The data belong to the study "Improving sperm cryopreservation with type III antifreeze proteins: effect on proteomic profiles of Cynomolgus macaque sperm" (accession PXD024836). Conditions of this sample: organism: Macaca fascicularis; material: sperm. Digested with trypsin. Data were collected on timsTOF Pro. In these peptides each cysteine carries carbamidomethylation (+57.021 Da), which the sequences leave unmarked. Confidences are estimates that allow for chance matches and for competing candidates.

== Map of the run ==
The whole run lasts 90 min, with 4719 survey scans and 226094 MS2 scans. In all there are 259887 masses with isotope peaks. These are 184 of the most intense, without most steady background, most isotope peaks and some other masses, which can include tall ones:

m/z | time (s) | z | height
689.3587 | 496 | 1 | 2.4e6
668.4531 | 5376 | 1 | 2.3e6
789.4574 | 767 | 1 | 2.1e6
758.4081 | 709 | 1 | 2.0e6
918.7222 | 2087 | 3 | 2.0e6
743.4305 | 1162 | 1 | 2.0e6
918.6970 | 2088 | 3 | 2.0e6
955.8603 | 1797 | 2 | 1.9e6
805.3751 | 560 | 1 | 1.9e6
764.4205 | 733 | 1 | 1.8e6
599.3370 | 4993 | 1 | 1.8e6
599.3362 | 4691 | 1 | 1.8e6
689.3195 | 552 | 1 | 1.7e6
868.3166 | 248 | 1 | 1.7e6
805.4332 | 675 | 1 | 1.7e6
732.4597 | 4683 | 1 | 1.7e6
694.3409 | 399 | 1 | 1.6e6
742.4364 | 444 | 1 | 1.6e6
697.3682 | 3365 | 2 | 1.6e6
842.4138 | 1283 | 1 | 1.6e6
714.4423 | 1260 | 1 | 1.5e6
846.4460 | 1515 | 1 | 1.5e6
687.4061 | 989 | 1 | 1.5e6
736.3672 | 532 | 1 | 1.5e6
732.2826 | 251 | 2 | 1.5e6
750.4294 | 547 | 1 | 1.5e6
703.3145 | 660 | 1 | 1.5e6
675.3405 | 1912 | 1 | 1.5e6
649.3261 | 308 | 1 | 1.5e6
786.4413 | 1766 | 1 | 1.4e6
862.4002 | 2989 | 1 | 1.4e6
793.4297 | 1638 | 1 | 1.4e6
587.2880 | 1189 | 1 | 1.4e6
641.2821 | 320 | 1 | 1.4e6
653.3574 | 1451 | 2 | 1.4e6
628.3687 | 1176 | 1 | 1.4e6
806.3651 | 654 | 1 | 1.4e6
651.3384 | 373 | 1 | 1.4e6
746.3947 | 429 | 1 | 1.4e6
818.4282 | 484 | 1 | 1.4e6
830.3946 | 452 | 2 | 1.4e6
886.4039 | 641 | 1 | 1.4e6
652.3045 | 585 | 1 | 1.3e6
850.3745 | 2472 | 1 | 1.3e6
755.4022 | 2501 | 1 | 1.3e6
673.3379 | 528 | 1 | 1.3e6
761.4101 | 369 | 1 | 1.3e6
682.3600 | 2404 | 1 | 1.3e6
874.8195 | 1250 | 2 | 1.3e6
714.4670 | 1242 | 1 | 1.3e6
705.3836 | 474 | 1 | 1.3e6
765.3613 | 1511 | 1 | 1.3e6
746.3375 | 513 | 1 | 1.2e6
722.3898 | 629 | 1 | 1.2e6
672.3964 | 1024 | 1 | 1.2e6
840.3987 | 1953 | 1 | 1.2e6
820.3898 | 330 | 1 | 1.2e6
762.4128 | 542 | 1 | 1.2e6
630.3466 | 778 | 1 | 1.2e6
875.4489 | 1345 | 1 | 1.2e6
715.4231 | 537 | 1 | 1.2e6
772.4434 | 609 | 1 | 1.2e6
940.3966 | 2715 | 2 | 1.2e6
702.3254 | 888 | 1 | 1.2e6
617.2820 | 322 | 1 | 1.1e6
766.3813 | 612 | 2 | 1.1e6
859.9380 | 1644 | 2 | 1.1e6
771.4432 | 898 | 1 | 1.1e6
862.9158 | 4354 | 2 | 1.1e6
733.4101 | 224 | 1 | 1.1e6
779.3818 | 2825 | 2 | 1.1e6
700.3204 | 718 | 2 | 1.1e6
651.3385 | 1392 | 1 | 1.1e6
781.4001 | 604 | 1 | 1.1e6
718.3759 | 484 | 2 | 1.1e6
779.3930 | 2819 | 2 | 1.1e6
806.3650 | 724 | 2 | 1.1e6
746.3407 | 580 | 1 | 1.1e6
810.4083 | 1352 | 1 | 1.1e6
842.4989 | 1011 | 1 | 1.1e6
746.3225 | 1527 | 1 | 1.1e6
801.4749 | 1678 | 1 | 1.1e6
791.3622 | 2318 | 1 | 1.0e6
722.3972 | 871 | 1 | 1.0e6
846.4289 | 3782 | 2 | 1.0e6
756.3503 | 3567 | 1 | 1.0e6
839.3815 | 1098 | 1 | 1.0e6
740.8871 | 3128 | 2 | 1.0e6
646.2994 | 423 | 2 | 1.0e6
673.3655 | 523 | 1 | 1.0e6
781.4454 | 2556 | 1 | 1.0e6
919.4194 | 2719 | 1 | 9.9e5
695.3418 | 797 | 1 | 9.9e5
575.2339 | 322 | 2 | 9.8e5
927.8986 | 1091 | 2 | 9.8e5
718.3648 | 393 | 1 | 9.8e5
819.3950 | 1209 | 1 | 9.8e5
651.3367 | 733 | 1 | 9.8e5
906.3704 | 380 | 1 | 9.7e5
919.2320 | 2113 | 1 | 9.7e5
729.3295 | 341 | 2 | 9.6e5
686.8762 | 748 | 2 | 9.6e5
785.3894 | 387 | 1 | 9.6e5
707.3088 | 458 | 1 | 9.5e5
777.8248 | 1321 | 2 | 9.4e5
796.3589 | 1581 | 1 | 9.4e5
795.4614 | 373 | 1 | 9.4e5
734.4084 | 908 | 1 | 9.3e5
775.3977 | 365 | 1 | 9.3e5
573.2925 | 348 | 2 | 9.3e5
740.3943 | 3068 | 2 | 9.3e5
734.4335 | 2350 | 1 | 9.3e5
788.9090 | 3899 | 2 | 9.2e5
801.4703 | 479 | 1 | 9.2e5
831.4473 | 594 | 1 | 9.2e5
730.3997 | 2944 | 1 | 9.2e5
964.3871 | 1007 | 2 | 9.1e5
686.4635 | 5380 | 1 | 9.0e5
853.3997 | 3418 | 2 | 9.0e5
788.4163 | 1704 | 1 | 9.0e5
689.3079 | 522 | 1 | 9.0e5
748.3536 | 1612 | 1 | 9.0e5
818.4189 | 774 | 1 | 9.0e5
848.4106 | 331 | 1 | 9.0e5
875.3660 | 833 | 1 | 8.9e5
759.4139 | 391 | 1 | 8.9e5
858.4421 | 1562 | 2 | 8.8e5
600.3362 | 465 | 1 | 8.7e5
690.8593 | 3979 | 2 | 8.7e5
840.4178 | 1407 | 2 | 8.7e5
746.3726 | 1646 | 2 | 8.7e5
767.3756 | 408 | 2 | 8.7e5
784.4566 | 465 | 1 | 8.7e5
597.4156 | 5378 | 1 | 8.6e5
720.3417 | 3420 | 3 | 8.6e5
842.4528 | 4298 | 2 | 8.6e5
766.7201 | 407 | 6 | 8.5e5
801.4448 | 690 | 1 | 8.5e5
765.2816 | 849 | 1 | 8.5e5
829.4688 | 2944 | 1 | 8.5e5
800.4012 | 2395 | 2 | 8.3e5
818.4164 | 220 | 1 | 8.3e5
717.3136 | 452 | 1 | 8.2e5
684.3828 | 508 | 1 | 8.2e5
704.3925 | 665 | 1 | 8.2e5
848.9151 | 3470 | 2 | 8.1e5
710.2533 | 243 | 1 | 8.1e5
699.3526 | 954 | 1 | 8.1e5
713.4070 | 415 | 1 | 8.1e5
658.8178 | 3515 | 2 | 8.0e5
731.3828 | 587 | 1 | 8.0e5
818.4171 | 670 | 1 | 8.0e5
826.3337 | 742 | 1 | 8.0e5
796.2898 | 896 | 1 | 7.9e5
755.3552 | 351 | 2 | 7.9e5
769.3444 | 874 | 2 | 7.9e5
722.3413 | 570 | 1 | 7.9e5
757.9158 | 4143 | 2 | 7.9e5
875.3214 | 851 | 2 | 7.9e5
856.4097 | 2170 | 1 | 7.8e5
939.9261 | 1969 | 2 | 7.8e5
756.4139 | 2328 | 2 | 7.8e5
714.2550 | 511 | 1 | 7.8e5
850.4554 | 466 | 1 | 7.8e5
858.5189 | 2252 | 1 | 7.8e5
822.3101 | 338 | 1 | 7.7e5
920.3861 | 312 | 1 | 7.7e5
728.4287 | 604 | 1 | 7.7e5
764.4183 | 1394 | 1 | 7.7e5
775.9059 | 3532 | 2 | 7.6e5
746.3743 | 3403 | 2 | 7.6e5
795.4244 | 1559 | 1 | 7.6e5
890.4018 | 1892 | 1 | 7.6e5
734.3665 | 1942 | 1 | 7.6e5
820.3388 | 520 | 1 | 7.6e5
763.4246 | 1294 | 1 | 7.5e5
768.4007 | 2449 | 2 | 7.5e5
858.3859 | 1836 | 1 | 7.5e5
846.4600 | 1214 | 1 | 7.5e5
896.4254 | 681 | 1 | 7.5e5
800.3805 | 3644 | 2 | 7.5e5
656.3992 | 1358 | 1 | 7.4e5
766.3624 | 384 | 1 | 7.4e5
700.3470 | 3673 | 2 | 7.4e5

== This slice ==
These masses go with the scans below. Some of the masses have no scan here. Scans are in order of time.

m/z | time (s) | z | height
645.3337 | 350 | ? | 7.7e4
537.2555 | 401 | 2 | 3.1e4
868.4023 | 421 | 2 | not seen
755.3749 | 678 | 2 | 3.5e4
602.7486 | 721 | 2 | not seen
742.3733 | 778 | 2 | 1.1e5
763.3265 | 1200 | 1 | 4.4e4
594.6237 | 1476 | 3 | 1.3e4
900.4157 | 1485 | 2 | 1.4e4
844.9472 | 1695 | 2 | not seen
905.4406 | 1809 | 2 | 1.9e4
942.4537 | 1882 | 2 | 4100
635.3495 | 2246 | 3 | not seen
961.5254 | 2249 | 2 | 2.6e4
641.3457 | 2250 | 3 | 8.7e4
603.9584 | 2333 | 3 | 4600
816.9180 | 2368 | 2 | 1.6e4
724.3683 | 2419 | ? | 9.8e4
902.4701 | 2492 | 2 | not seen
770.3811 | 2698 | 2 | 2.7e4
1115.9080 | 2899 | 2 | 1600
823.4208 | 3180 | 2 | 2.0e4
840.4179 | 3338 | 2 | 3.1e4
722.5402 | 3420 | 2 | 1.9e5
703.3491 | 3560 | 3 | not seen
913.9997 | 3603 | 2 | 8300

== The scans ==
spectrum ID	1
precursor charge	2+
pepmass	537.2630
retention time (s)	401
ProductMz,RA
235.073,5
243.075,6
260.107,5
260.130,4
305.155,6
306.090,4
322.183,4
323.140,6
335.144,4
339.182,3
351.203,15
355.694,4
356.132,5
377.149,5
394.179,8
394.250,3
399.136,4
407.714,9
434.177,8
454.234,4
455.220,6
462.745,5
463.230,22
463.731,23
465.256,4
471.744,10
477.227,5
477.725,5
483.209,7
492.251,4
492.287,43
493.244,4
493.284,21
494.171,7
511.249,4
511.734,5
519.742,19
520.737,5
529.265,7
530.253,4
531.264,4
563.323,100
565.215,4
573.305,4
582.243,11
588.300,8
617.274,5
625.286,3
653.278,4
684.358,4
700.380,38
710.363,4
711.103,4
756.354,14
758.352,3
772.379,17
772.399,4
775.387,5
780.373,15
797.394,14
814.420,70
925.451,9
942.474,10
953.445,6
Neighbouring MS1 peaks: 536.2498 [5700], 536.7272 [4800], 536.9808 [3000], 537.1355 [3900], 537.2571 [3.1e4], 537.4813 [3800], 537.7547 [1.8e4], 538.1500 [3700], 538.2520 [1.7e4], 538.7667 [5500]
Best hit: MQNHAAVFR
Match confidence: very strong, 99%
Peak labels:
243.08,b2-NH3
260.11,b2
305.16,y2-NH3
322.18,y2
323.14,NHA internal
356.13,b3-H2O
394.18,NHAA internal
407.71,y7++
463.23,y8-NH3++
463.73,y8-NH3++ 13C
471.74,y8++
492.29,y4
494.17,b4-NH3
563.32,y5
565.22,b5-NH3
582.24,b5
653.28,b6
700.38,y6
797.39,y7-NH3
814.42,y7
925.45,y8-NH3
942.47,y8

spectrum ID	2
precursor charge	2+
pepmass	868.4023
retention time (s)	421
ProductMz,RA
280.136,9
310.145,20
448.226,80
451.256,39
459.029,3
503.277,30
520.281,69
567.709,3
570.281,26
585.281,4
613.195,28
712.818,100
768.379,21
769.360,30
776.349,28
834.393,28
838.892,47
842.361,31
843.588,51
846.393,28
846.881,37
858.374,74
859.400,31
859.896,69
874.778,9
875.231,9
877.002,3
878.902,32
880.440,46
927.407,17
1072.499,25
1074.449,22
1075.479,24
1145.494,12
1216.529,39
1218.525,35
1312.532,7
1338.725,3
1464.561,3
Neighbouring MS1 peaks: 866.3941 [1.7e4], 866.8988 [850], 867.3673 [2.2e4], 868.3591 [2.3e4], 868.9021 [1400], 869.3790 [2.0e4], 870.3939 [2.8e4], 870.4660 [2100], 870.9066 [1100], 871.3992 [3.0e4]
Best hit: TPIHAAATN(deam)GHSECLR
Match confidence: very strong, 98%
Peak labels:
280.14,HAA internal
448.23,y3
520.28,b5
712.82,y13++
769.36,y14++
858.37,y7
859.40,precursor-H2O++
859.90,precursor-NH3++
1072.50,b11
1074.45,y9
1145.49,y10
1216.53,y11

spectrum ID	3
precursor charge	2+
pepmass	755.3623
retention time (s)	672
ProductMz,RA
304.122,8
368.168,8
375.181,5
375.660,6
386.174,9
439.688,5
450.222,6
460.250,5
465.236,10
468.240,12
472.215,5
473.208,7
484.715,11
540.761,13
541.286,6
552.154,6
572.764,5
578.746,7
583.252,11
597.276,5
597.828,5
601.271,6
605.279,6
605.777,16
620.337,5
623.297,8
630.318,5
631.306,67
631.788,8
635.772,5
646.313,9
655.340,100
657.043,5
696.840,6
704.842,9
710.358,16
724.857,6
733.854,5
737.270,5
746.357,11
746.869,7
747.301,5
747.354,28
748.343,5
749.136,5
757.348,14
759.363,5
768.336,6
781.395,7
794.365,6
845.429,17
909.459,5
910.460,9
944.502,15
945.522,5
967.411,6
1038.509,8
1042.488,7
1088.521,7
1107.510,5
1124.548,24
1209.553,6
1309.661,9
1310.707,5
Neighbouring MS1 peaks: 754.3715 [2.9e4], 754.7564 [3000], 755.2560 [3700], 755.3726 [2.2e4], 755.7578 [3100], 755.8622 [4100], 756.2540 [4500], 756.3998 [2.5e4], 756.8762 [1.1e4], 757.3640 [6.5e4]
Best hit: TFHSQQALEYGTK
Match confidence: very strong, 99%
Peak labels:
368.17,b3-H2O
386.17,b3
468.24,y4
473.21,b4
583.25,b5-H2O
597.28,y5
601.27,b5
631.31,y11++
631.79,b11++
704.84,y12++
710.36,y6
746.36,precursor-H2O++
781.40,y7
909.46,y8
1042.49,b9
1107.51,y10-NH3
1124.55,y10

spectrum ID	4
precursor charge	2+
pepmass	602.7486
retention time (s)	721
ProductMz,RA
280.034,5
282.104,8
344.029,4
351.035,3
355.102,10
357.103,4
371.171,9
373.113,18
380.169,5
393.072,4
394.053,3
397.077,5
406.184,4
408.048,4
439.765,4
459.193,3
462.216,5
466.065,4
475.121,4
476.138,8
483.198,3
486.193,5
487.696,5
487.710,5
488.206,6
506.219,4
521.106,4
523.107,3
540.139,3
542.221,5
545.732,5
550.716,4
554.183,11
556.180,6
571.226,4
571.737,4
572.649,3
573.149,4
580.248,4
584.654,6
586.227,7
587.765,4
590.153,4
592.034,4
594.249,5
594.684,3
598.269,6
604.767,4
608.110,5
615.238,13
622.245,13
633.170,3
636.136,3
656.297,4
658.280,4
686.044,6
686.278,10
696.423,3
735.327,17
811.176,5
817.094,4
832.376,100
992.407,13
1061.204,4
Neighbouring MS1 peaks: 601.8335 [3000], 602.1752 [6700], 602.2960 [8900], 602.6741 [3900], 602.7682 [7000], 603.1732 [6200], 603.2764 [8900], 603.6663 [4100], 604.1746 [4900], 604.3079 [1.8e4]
Best hit: DPCPLCDEAK
Match confidence: very strong, 99%
Peak labels:
355.10,b3-H2O
371.17,CPL internal
373.11,b3
462.22,y4
476.14,CDEA internal
486.19,PLCD internal
487.70,y8-H2O++
615.24,PLCDE internal
622.25,y5
686.28,PLCDEA internal
735.33,y6
832.38,y7
992.41,y8

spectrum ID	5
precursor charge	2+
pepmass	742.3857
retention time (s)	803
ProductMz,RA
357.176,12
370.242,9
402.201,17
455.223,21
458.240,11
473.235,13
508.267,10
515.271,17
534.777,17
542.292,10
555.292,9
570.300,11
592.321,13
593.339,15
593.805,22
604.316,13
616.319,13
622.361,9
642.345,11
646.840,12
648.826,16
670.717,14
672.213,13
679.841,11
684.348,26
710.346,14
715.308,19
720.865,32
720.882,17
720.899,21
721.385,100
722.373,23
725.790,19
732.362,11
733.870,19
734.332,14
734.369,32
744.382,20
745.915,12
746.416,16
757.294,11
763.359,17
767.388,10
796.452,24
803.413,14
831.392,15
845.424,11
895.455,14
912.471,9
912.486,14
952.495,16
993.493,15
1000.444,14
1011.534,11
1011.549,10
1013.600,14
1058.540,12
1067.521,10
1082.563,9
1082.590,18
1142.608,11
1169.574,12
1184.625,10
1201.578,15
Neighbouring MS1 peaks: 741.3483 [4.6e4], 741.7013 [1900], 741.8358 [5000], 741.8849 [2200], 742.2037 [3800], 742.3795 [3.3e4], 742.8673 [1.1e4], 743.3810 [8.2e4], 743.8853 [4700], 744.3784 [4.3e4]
Best hit: SNVTAVHK(carb)ANIMR
Match confidence: weak, 40%
Peak labels:
402.20,b4
455.22,b5-H2O
473.24,b5
592.32,y10++
604.32,y5
895.46,y7-NH3
912.49,y7
1011.55,y8
1082.59,y9

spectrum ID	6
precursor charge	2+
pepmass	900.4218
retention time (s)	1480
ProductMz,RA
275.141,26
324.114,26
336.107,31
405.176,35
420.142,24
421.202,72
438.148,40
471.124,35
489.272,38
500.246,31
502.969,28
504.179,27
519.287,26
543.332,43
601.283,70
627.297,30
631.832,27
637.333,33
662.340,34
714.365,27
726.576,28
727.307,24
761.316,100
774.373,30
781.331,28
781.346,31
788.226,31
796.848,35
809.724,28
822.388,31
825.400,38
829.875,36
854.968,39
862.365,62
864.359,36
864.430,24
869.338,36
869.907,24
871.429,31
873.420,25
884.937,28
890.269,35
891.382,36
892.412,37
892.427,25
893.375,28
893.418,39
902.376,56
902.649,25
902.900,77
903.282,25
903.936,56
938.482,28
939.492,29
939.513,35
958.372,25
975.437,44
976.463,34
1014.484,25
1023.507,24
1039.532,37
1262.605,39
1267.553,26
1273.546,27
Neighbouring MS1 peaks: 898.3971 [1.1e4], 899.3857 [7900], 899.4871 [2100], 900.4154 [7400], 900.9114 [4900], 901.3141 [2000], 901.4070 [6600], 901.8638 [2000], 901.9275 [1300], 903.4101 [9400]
Best hit: KYEIQYLTCPNDQK
Match confidence: strong, 90%
Peak labels:
421.20,b3
601.28,y5
662.34,b5
761.32,y6
825.40,b6
862.37,y7
938.48,b7
939.49,b7 13C
975.44,y8
1039.53,b8

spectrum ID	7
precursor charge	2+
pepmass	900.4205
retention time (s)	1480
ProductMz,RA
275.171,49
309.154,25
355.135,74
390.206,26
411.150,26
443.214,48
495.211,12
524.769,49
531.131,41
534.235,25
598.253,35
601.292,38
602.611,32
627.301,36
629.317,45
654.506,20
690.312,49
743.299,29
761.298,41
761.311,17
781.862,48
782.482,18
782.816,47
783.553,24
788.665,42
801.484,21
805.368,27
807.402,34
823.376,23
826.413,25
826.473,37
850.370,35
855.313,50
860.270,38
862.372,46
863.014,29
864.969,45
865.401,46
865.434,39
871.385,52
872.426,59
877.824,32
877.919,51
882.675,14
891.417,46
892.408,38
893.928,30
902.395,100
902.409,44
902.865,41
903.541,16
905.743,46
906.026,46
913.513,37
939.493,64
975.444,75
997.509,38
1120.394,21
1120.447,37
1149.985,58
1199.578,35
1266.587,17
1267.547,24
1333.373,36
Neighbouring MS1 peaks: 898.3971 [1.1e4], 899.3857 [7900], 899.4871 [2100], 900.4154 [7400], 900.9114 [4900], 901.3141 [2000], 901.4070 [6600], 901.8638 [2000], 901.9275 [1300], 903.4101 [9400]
Same precursor as scan 6 and at about the same time. Recurring here: scan 6's y5, y6, y7 and y8.
Best hit: KYEIQYLTCPNDQK
Match confidence: very strong, 99%
Peak labels:
275.17,y2
390.21,y3
601.29,y5
761.31,y6
807.40,b6-H2O
862.37,y7
891.42,precursor-H2O++
975.44,y8
1199.58,b9
1266.59,y10

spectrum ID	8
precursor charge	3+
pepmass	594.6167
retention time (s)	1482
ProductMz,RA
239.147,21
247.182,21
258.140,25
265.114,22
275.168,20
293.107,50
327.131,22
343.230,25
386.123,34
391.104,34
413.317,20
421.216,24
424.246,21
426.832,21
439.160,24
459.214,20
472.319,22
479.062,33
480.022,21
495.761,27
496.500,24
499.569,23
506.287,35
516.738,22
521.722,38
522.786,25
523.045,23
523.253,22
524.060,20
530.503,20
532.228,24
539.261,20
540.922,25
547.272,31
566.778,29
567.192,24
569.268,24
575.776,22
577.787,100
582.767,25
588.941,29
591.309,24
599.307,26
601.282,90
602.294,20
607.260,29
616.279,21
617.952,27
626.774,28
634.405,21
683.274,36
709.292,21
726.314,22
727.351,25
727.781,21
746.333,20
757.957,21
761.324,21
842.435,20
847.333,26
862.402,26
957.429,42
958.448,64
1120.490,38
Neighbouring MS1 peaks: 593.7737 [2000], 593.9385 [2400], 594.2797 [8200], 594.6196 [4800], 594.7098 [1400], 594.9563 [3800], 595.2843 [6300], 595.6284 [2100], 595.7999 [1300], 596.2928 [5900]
Best hit: KYEIQYLT(-h2o)CPNDQK
Match confidence: very weak, 30%
Peak labels:
258.14,y2-NH3
275.17,y2
421.22,b3
582.77,b9-NH3++
588.94,precursor-NH3+++
601.28,y5
616.28,y10-NH3++
761.32,y6
957.43,y8
1120.49,y9

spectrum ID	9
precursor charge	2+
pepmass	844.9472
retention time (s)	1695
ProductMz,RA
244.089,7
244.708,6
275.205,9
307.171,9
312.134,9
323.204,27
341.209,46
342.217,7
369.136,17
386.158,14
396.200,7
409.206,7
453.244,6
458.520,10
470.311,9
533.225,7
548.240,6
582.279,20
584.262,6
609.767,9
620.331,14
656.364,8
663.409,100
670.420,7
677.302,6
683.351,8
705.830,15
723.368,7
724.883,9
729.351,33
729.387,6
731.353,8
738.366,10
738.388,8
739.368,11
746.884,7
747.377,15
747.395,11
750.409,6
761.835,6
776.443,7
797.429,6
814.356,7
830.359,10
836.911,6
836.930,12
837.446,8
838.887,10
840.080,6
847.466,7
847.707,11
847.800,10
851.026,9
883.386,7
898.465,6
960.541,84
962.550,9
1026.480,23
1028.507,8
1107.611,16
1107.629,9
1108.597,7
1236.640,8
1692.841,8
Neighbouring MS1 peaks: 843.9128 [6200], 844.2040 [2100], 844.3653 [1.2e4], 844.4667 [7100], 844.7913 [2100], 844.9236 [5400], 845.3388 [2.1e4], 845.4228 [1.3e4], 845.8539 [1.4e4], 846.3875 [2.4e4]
Best hit: PVQQEFPAEPPKPPK
Match confidence: strong, 90%
Peak labels:
307.17,b3-H2O
323.20,y3-H2O
341.21,y3
453.24,b4
582.28,b5
620.33,PAEPPK internal
663.41,y6
723.37,b13++
729.35,b6
738.37,y13-NH3++
746.88,y13++
960.54,y9
1026.48,b9
1107.61,y10
1236.64,y11

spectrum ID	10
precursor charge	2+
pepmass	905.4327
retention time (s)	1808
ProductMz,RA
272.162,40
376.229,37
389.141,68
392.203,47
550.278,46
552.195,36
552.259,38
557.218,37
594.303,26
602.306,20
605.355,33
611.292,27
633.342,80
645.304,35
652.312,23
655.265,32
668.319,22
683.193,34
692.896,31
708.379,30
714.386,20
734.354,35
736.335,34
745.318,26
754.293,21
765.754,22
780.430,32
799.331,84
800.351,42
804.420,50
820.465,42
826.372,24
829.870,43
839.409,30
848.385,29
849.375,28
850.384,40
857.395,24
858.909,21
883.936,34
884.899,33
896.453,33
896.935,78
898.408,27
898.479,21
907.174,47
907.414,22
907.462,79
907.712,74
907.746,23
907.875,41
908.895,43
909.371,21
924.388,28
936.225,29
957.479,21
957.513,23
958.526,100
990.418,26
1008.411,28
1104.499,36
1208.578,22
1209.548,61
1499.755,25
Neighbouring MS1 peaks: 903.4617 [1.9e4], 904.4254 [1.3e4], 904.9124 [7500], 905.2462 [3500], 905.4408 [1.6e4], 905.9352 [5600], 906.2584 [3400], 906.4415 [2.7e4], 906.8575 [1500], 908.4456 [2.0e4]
Best hit: SDVEDHAVHLLFSANR
Match confidence: strong, 90%
Peak labels:
552.26,b10++
594.30,y5
754.29,b7
804.42,y14++
820.47,y7
896.45,precursor-H2O++
896.94,precursor-NH3++
957.51,y8
990.42,b9

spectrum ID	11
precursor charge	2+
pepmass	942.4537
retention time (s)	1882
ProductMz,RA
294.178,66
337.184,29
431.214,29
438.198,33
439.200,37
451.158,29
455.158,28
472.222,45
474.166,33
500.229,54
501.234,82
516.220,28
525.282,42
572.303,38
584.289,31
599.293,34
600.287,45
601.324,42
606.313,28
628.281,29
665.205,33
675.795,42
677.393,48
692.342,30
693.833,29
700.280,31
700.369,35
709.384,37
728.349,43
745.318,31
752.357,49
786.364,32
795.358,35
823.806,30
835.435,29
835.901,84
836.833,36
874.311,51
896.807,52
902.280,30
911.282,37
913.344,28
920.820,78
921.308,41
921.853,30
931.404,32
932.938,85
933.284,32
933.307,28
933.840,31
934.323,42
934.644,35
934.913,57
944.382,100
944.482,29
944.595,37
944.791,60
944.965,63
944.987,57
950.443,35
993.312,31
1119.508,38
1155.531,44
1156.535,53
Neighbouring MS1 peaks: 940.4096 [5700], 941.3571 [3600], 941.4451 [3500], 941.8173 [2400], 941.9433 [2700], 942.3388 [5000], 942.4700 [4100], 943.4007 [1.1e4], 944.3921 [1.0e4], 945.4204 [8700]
Best hit: unidentified

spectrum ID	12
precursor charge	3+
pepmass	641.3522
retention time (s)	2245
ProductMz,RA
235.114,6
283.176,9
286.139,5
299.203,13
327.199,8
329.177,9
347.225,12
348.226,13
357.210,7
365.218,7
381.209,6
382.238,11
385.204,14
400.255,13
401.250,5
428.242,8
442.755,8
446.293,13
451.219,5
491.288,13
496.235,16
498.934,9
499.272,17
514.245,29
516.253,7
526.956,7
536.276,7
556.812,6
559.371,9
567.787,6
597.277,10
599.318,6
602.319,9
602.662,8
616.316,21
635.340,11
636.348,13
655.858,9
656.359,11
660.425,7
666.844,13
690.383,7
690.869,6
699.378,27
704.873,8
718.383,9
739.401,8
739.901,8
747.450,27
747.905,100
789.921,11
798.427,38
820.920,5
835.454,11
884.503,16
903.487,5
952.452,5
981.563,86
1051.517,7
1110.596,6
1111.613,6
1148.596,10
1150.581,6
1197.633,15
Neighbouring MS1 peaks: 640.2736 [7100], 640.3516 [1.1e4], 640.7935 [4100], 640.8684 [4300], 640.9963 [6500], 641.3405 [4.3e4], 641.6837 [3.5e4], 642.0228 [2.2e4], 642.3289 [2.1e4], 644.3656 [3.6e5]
Best hit: VGGLTPSLSEPHSTLVTVK
Match confidence: very strong, 99%
Peak labels:
235.11,PH internal
286.14,TPS internal
299.20,a4
327.20,b4
329.18,GGLT internal
347.23,y3
365.22,y7-H2O++
385.20,PSLS internal
428.24,b5
442.76,y8++
446.29,y4
491.29,y9++
514.25,PSLSE internal
536.28,PHSTL internal
559.37,y5
599.32,y11++
635.34,precursor-H2O+++
655.86,y12++
656.36,y12++ 13C
660.43,y6
690.38,y13-H2O++
690.87,y13-NH3++
699.38,y13++
739.40,y14-NH3++
739.90,y14-NH3++ 13C
747.45,y7
747.91,y14++
789.92,y15-NH3++
798.43,y15++
884.50,y8
903.49,y18-NH3++
981.56,y9
1110.60,y10
1197.63,y11

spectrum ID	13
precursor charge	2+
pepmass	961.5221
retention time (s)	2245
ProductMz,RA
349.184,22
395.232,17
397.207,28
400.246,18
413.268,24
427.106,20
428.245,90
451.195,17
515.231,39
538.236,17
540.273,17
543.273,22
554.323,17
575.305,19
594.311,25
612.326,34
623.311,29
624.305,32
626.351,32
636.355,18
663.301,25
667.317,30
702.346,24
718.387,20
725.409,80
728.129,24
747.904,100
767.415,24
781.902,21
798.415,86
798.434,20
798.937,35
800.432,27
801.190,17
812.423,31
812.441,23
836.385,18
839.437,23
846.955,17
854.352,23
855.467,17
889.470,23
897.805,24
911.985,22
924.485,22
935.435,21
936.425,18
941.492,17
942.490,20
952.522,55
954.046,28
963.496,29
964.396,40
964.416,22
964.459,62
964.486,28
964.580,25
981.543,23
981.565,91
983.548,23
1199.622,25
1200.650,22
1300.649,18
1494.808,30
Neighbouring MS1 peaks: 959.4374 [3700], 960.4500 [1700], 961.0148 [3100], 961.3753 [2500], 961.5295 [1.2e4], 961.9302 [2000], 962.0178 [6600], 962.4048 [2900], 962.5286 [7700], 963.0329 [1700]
The same neutral mass as scan 12, at another charge and at about the same time. The peaks in common include that scan's b5, y9, y14++ and y15++.
Best hit: VGGLTPSLSEPHSTLVTVK
Match confidence: strong, 90%
Peak labels:
413.27,LVTV internal
428.25,b5
594.31,b7-H2O
612.33,b7
725.41,b8
747.90,y14++
798.43,y15++
798.94,y15++ 13C
812.44,b9
911.99,y18++
941.49,b10
952.52,precursor-H2O++
981.57,y9
1494.81,y14

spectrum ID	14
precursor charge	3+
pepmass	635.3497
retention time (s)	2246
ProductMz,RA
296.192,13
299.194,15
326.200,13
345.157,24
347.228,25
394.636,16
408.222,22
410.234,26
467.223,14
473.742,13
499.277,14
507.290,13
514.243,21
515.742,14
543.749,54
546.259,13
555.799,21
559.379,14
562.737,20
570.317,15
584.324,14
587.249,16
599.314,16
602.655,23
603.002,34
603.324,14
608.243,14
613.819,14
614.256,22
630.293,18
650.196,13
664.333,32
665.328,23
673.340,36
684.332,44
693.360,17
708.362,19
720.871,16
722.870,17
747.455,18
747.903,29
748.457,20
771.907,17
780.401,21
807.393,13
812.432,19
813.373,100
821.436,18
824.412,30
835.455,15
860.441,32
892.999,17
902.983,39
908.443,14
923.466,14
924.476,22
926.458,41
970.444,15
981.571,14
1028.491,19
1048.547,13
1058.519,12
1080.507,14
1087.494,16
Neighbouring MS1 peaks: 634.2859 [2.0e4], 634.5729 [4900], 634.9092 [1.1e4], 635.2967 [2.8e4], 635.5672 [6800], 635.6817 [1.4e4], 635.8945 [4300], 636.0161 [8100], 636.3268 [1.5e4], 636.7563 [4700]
Best hit: VGGLT(-h2o)PSLSEPHSTLVTVK
Match confidence: very weak, 35%
Peak labels:
347.23,y3
410.23,b5
507.29,b6
555.80,y10++
559.38,y5
599.31,y11++
613.82,b13-H2O++
664.33,b14-H2O++
673.34,b14++
720.87,b15-H2O++
747.46,y7
747.90,y14++
902.98,y18++
923.47,b10
981.57,y9

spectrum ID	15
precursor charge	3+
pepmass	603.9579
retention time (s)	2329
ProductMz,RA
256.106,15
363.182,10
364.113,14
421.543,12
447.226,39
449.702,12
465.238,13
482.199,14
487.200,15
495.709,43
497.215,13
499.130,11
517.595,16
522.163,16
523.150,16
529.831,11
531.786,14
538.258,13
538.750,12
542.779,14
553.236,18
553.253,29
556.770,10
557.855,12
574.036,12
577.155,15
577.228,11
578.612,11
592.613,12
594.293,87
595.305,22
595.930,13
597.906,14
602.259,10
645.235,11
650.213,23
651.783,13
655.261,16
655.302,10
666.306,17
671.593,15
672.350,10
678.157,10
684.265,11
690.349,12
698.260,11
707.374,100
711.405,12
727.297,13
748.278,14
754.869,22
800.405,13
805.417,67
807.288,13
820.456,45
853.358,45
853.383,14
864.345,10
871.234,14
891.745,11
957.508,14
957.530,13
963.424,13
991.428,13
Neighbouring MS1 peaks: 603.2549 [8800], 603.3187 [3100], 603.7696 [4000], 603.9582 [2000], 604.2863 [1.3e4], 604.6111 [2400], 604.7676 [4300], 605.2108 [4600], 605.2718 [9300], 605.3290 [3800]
The same neutral mass as scan 10, in a different charge state, but 9 min later. Shared peaks include scan 10's y5, y7 and y8.
Best hit: SDVEDHAVHLLFSANR
Match confidence: strong, 90%
Peak labels:
447.23,y4
495.71,b9++
594.29,y5
690.35,y12++
707.37,y6
754.87,y13++
820.46,y7
853.36,b8
957.51,y8

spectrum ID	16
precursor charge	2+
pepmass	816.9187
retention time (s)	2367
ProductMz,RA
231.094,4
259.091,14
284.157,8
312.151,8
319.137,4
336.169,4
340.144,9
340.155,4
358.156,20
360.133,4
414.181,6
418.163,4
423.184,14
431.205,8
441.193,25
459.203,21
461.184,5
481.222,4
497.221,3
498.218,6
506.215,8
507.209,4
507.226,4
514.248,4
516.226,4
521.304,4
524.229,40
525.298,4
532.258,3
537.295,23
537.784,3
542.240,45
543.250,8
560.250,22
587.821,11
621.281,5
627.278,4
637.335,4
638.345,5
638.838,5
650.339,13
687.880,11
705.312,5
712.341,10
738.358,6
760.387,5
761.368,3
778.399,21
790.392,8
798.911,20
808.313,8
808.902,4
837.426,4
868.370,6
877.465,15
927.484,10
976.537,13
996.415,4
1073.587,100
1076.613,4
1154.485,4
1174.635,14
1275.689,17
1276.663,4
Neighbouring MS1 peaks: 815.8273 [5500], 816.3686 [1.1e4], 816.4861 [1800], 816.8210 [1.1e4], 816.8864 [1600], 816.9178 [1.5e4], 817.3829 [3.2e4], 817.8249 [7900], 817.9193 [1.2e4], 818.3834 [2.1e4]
Best hit: EEVTTPVVQEGFAVK
Match confidence: very strong, 99%
Peak labels:
231.09,a2
259.09,b2
340.14,b3-H2O
358.16,b3
431.21,a4
441.19,b4-H2O
459.20,b4
521.30,y5
532.26,a5
537.30,y10++
542.24,b5-H2O
560.25,b5
587.82,y11++
638.35,y12++
650.34,y6
687.88,y13++
738.36,b7-H2O
760.39,y7-H2O
761.37,y7-NH3
778.40,y7
837.43,b8-H2O
877.47,y8
976.54,y9
1073.59,y10
1174.64,y11
1275.69,y12

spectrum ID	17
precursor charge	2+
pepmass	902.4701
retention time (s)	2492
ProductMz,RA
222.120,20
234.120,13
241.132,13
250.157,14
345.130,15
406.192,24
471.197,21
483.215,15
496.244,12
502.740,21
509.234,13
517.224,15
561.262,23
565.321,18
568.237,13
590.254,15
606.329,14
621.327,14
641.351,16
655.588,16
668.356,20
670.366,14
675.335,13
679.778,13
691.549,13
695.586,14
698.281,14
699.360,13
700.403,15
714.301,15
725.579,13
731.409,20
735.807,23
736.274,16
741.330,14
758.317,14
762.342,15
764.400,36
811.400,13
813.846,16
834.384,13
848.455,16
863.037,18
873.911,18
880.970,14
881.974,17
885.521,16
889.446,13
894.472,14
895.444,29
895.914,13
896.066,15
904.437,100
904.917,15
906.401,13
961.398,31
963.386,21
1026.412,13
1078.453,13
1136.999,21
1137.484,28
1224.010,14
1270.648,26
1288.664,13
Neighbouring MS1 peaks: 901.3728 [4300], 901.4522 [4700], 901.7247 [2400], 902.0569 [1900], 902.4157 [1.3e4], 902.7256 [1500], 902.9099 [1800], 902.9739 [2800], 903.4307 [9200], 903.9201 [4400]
Best hit: IYEKPNSIEELAELR
Match confidence: weak, 60%
Peak labels:
406.19,b3
764.40,y13++
1270.65,y11

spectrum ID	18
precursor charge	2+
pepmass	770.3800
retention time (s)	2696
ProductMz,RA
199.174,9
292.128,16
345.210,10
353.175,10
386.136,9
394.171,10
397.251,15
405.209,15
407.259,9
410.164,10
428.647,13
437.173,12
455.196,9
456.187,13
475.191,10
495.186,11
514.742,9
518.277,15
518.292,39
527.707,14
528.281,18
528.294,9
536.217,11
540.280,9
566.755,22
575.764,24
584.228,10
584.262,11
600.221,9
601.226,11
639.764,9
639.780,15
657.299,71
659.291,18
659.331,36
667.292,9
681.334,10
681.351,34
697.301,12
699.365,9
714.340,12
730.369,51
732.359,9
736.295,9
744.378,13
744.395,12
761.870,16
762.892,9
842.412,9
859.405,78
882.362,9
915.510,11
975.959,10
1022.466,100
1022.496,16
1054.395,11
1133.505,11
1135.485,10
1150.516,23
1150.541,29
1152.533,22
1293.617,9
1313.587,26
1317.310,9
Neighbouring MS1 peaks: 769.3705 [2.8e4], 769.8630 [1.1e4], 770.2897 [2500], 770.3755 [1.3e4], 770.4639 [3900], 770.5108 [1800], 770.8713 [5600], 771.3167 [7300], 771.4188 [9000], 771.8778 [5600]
Best hit: LLYQYEAMMHLK
Match confidence: very strong, 99%
Peak labels:
292.13,YQ internal
397.25,y3
405.21,LYQ internal
495.19,YEAM internal
518.29,b4
528.29,y4
566.76,y9-H2O++
575.76,y9++
584.23,YQYE internal
657.30,y10++
659.33,y5
681.35,b5
730.37,y6
761.87,precursor-NH3++
859.41,y7
1022.47,y8
1133.51,y9-NH3
1150.54,y9
1313.59,y10

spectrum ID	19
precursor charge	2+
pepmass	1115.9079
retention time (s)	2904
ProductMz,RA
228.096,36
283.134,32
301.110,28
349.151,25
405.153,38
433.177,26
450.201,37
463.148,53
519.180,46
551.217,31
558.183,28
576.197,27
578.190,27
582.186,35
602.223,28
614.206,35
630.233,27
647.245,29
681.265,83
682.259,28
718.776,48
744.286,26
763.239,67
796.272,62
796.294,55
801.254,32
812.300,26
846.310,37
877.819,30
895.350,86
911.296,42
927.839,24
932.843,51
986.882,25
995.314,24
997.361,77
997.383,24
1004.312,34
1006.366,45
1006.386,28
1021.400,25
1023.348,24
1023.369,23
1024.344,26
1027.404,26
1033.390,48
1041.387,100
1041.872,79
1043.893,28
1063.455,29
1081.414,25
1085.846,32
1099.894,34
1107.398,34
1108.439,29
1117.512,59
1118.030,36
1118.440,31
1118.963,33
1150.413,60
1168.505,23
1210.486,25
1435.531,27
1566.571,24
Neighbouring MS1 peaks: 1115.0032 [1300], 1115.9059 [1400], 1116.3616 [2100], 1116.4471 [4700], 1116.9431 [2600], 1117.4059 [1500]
Best hit: NADMSEDMQQDAVDCATQAM
Match confidence: strong, 90%
Peak labels:
301.11,b3
349.15,y3
433.18,y4-NH3
450.20,y4
463.15,DMSE internal
519.18,b5
681.27,y6
763.24,b7
796.29,y7
895.35,y8
1081.41,y10
1107.40,precursor-NH3++
1150.41,b10
1435.53,b13
1566.57,y14-NH3

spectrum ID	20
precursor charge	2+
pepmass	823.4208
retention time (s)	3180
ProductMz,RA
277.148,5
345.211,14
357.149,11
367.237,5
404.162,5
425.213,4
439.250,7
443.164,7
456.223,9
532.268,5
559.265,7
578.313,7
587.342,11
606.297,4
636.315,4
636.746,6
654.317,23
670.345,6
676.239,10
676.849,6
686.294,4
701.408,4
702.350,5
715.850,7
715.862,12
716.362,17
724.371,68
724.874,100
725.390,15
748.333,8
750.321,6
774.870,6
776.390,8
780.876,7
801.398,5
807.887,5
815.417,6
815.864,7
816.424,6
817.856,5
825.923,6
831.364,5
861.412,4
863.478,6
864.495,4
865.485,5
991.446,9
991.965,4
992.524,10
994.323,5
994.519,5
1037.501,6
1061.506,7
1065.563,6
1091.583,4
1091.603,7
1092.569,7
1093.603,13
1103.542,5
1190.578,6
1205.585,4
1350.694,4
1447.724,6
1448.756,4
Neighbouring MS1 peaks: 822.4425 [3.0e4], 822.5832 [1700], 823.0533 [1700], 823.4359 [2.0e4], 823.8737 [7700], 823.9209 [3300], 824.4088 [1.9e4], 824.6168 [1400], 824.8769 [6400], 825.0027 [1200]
Best hit: PTPQMVEYIELTPK
Match confidence: very strong, 99%
Peak labels:
345.21,y3
456.22,PQMV internal
587.34,y5
636.32,b6-H2O
654.32,b6
715.86,y12-NH3++
716.36,y12-NH3++ 13C
724.37,y12++
724.87,y12++ 13C
748.33,PQMVEY internal
863.48,y7
992.52,y8
1091.60,y9
1205.59,y10-NH3
1350.69,y11
1447.72,y12

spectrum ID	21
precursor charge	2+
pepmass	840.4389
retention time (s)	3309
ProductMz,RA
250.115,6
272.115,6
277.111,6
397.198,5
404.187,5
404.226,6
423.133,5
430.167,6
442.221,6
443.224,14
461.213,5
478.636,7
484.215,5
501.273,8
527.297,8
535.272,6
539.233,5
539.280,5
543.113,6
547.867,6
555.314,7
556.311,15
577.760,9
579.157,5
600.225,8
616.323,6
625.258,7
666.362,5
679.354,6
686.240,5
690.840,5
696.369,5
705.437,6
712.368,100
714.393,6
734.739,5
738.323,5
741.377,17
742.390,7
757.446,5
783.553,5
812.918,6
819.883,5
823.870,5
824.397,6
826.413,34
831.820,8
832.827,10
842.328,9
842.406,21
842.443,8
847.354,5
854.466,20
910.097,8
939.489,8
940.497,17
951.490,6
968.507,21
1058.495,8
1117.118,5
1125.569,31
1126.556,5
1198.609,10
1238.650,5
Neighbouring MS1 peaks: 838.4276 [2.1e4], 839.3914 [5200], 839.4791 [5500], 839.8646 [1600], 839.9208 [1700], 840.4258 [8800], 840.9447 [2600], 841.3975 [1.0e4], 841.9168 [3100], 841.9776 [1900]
Best hit: GLAEALWLNPPNTGAR
Match confidence: strong, 90%
Peak labels:
404.23,y4
442.22,b5
555.31,b6
712.37,y7
741.38,b7
826.41,y8
854.47,b8
939.49,y9
951.49,b9-NH3
968.51,b9
1125.57,y10
1238.65,y11

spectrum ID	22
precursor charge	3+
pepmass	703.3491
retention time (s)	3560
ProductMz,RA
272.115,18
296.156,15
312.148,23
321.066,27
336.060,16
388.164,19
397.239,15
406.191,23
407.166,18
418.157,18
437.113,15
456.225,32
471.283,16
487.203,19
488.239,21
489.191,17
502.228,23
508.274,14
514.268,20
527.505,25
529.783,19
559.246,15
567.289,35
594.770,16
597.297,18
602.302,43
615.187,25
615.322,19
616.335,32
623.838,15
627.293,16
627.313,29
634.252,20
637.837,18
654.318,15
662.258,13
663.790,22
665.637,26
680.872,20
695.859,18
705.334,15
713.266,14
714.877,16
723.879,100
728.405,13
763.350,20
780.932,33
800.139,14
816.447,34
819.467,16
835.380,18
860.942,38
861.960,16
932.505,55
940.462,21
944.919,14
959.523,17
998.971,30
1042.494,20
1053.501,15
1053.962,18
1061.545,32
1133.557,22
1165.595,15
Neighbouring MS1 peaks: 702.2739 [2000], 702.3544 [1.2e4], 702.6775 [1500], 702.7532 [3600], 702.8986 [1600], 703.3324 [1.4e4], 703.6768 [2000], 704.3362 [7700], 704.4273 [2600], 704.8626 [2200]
Best hit: LDCCISLLTESSLKPTDR
Match confidence: moderate, 80%
Peak labels:
488.24,y4
567.29,y10++
615.32,y11-NH3++
616.34,y5
623.84,y11++
662.26,b5
714.88,y13-H2O++
723.88,y13++
816.45,y7
940.46,y16++
1133.56,y10

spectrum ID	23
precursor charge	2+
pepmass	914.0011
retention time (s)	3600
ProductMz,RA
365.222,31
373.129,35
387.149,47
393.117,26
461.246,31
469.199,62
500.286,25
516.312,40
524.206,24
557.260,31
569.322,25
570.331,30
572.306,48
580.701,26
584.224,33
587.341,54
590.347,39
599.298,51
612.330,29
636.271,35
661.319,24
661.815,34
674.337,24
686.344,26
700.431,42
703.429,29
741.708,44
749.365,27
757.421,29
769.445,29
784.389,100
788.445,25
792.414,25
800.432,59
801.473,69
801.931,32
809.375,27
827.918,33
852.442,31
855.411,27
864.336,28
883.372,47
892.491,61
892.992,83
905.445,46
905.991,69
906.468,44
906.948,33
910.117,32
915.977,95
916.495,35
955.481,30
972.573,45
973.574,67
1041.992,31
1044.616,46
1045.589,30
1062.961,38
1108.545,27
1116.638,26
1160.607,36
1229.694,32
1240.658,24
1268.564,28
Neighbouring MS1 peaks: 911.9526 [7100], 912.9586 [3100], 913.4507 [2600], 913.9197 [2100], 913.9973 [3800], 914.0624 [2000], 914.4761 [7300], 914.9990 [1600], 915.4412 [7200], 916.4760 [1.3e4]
Best hit: VQSGNINAAK(carb)TIADIIR
Match confidence: weak, 40%
Peak labels:
469.20,b5-NH3
516.31,y4
570.33,y5-NH3
587.34,y5
599.30,b6
612.33,b12-NH3++
700.43,y6
784.39,b8
800.43,y15++
801.47,y7
855.41,b9
972.57,y8
1240.66,b12

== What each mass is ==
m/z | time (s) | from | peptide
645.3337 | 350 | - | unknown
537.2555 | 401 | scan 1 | MQNHAAVFR
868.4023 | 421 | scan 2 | TPIHAAATN(deam)GHSECLR
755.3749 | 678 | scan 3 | TFHSQQALEYGTK
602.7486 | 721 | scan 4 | DPCPLCDEAK
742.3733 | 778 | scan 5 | SNVTAVHK(carb)ANIMR (only a guess)
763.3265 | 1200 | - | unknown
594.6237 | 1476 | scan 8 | KYEIQYLT(-h2o)CPNDQK (only a guess)
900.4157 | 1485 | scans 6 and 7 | KYEIQYLTCPNDQK
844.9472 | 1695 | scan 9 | PVQQEFPAEPPKPPK
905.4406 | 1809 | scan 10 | SDVEDHAVHLLFSANR
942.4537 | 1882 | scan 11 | unknown
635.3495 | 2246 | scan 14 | VGGLT(-h2o)PSLSEPHSTLVTVK (only a guess)
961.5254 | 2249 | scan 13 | VGGLTPSLSEPHSTLVTVK
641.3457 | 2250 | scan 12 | VGGLTPSLSEPHSTLVTVK
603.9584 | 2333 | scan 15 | SDVEDHAVHLLFSANR
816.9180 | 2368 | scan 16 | EEVTTPVVQEGFAVK
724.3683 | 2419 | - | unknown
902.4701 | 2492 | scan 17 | IYEKPNSIEELAELR (uncertain)
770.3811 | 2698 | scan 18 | LLYQYEAMMHLK
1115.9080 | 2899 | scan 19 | NADMSEDMQQDAVDCATQAM
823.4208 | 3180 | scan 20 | PTPQMVEYIELTPK
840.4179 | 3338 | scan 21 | GLAEALWLNPPNTGAR
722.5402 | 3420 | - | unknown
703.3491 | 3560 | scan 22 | LDCCISLLTESSLKPTDR (uncertain)
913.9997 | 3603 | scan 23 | VQSGNINAAK(carb)TIADIIR (only a guess)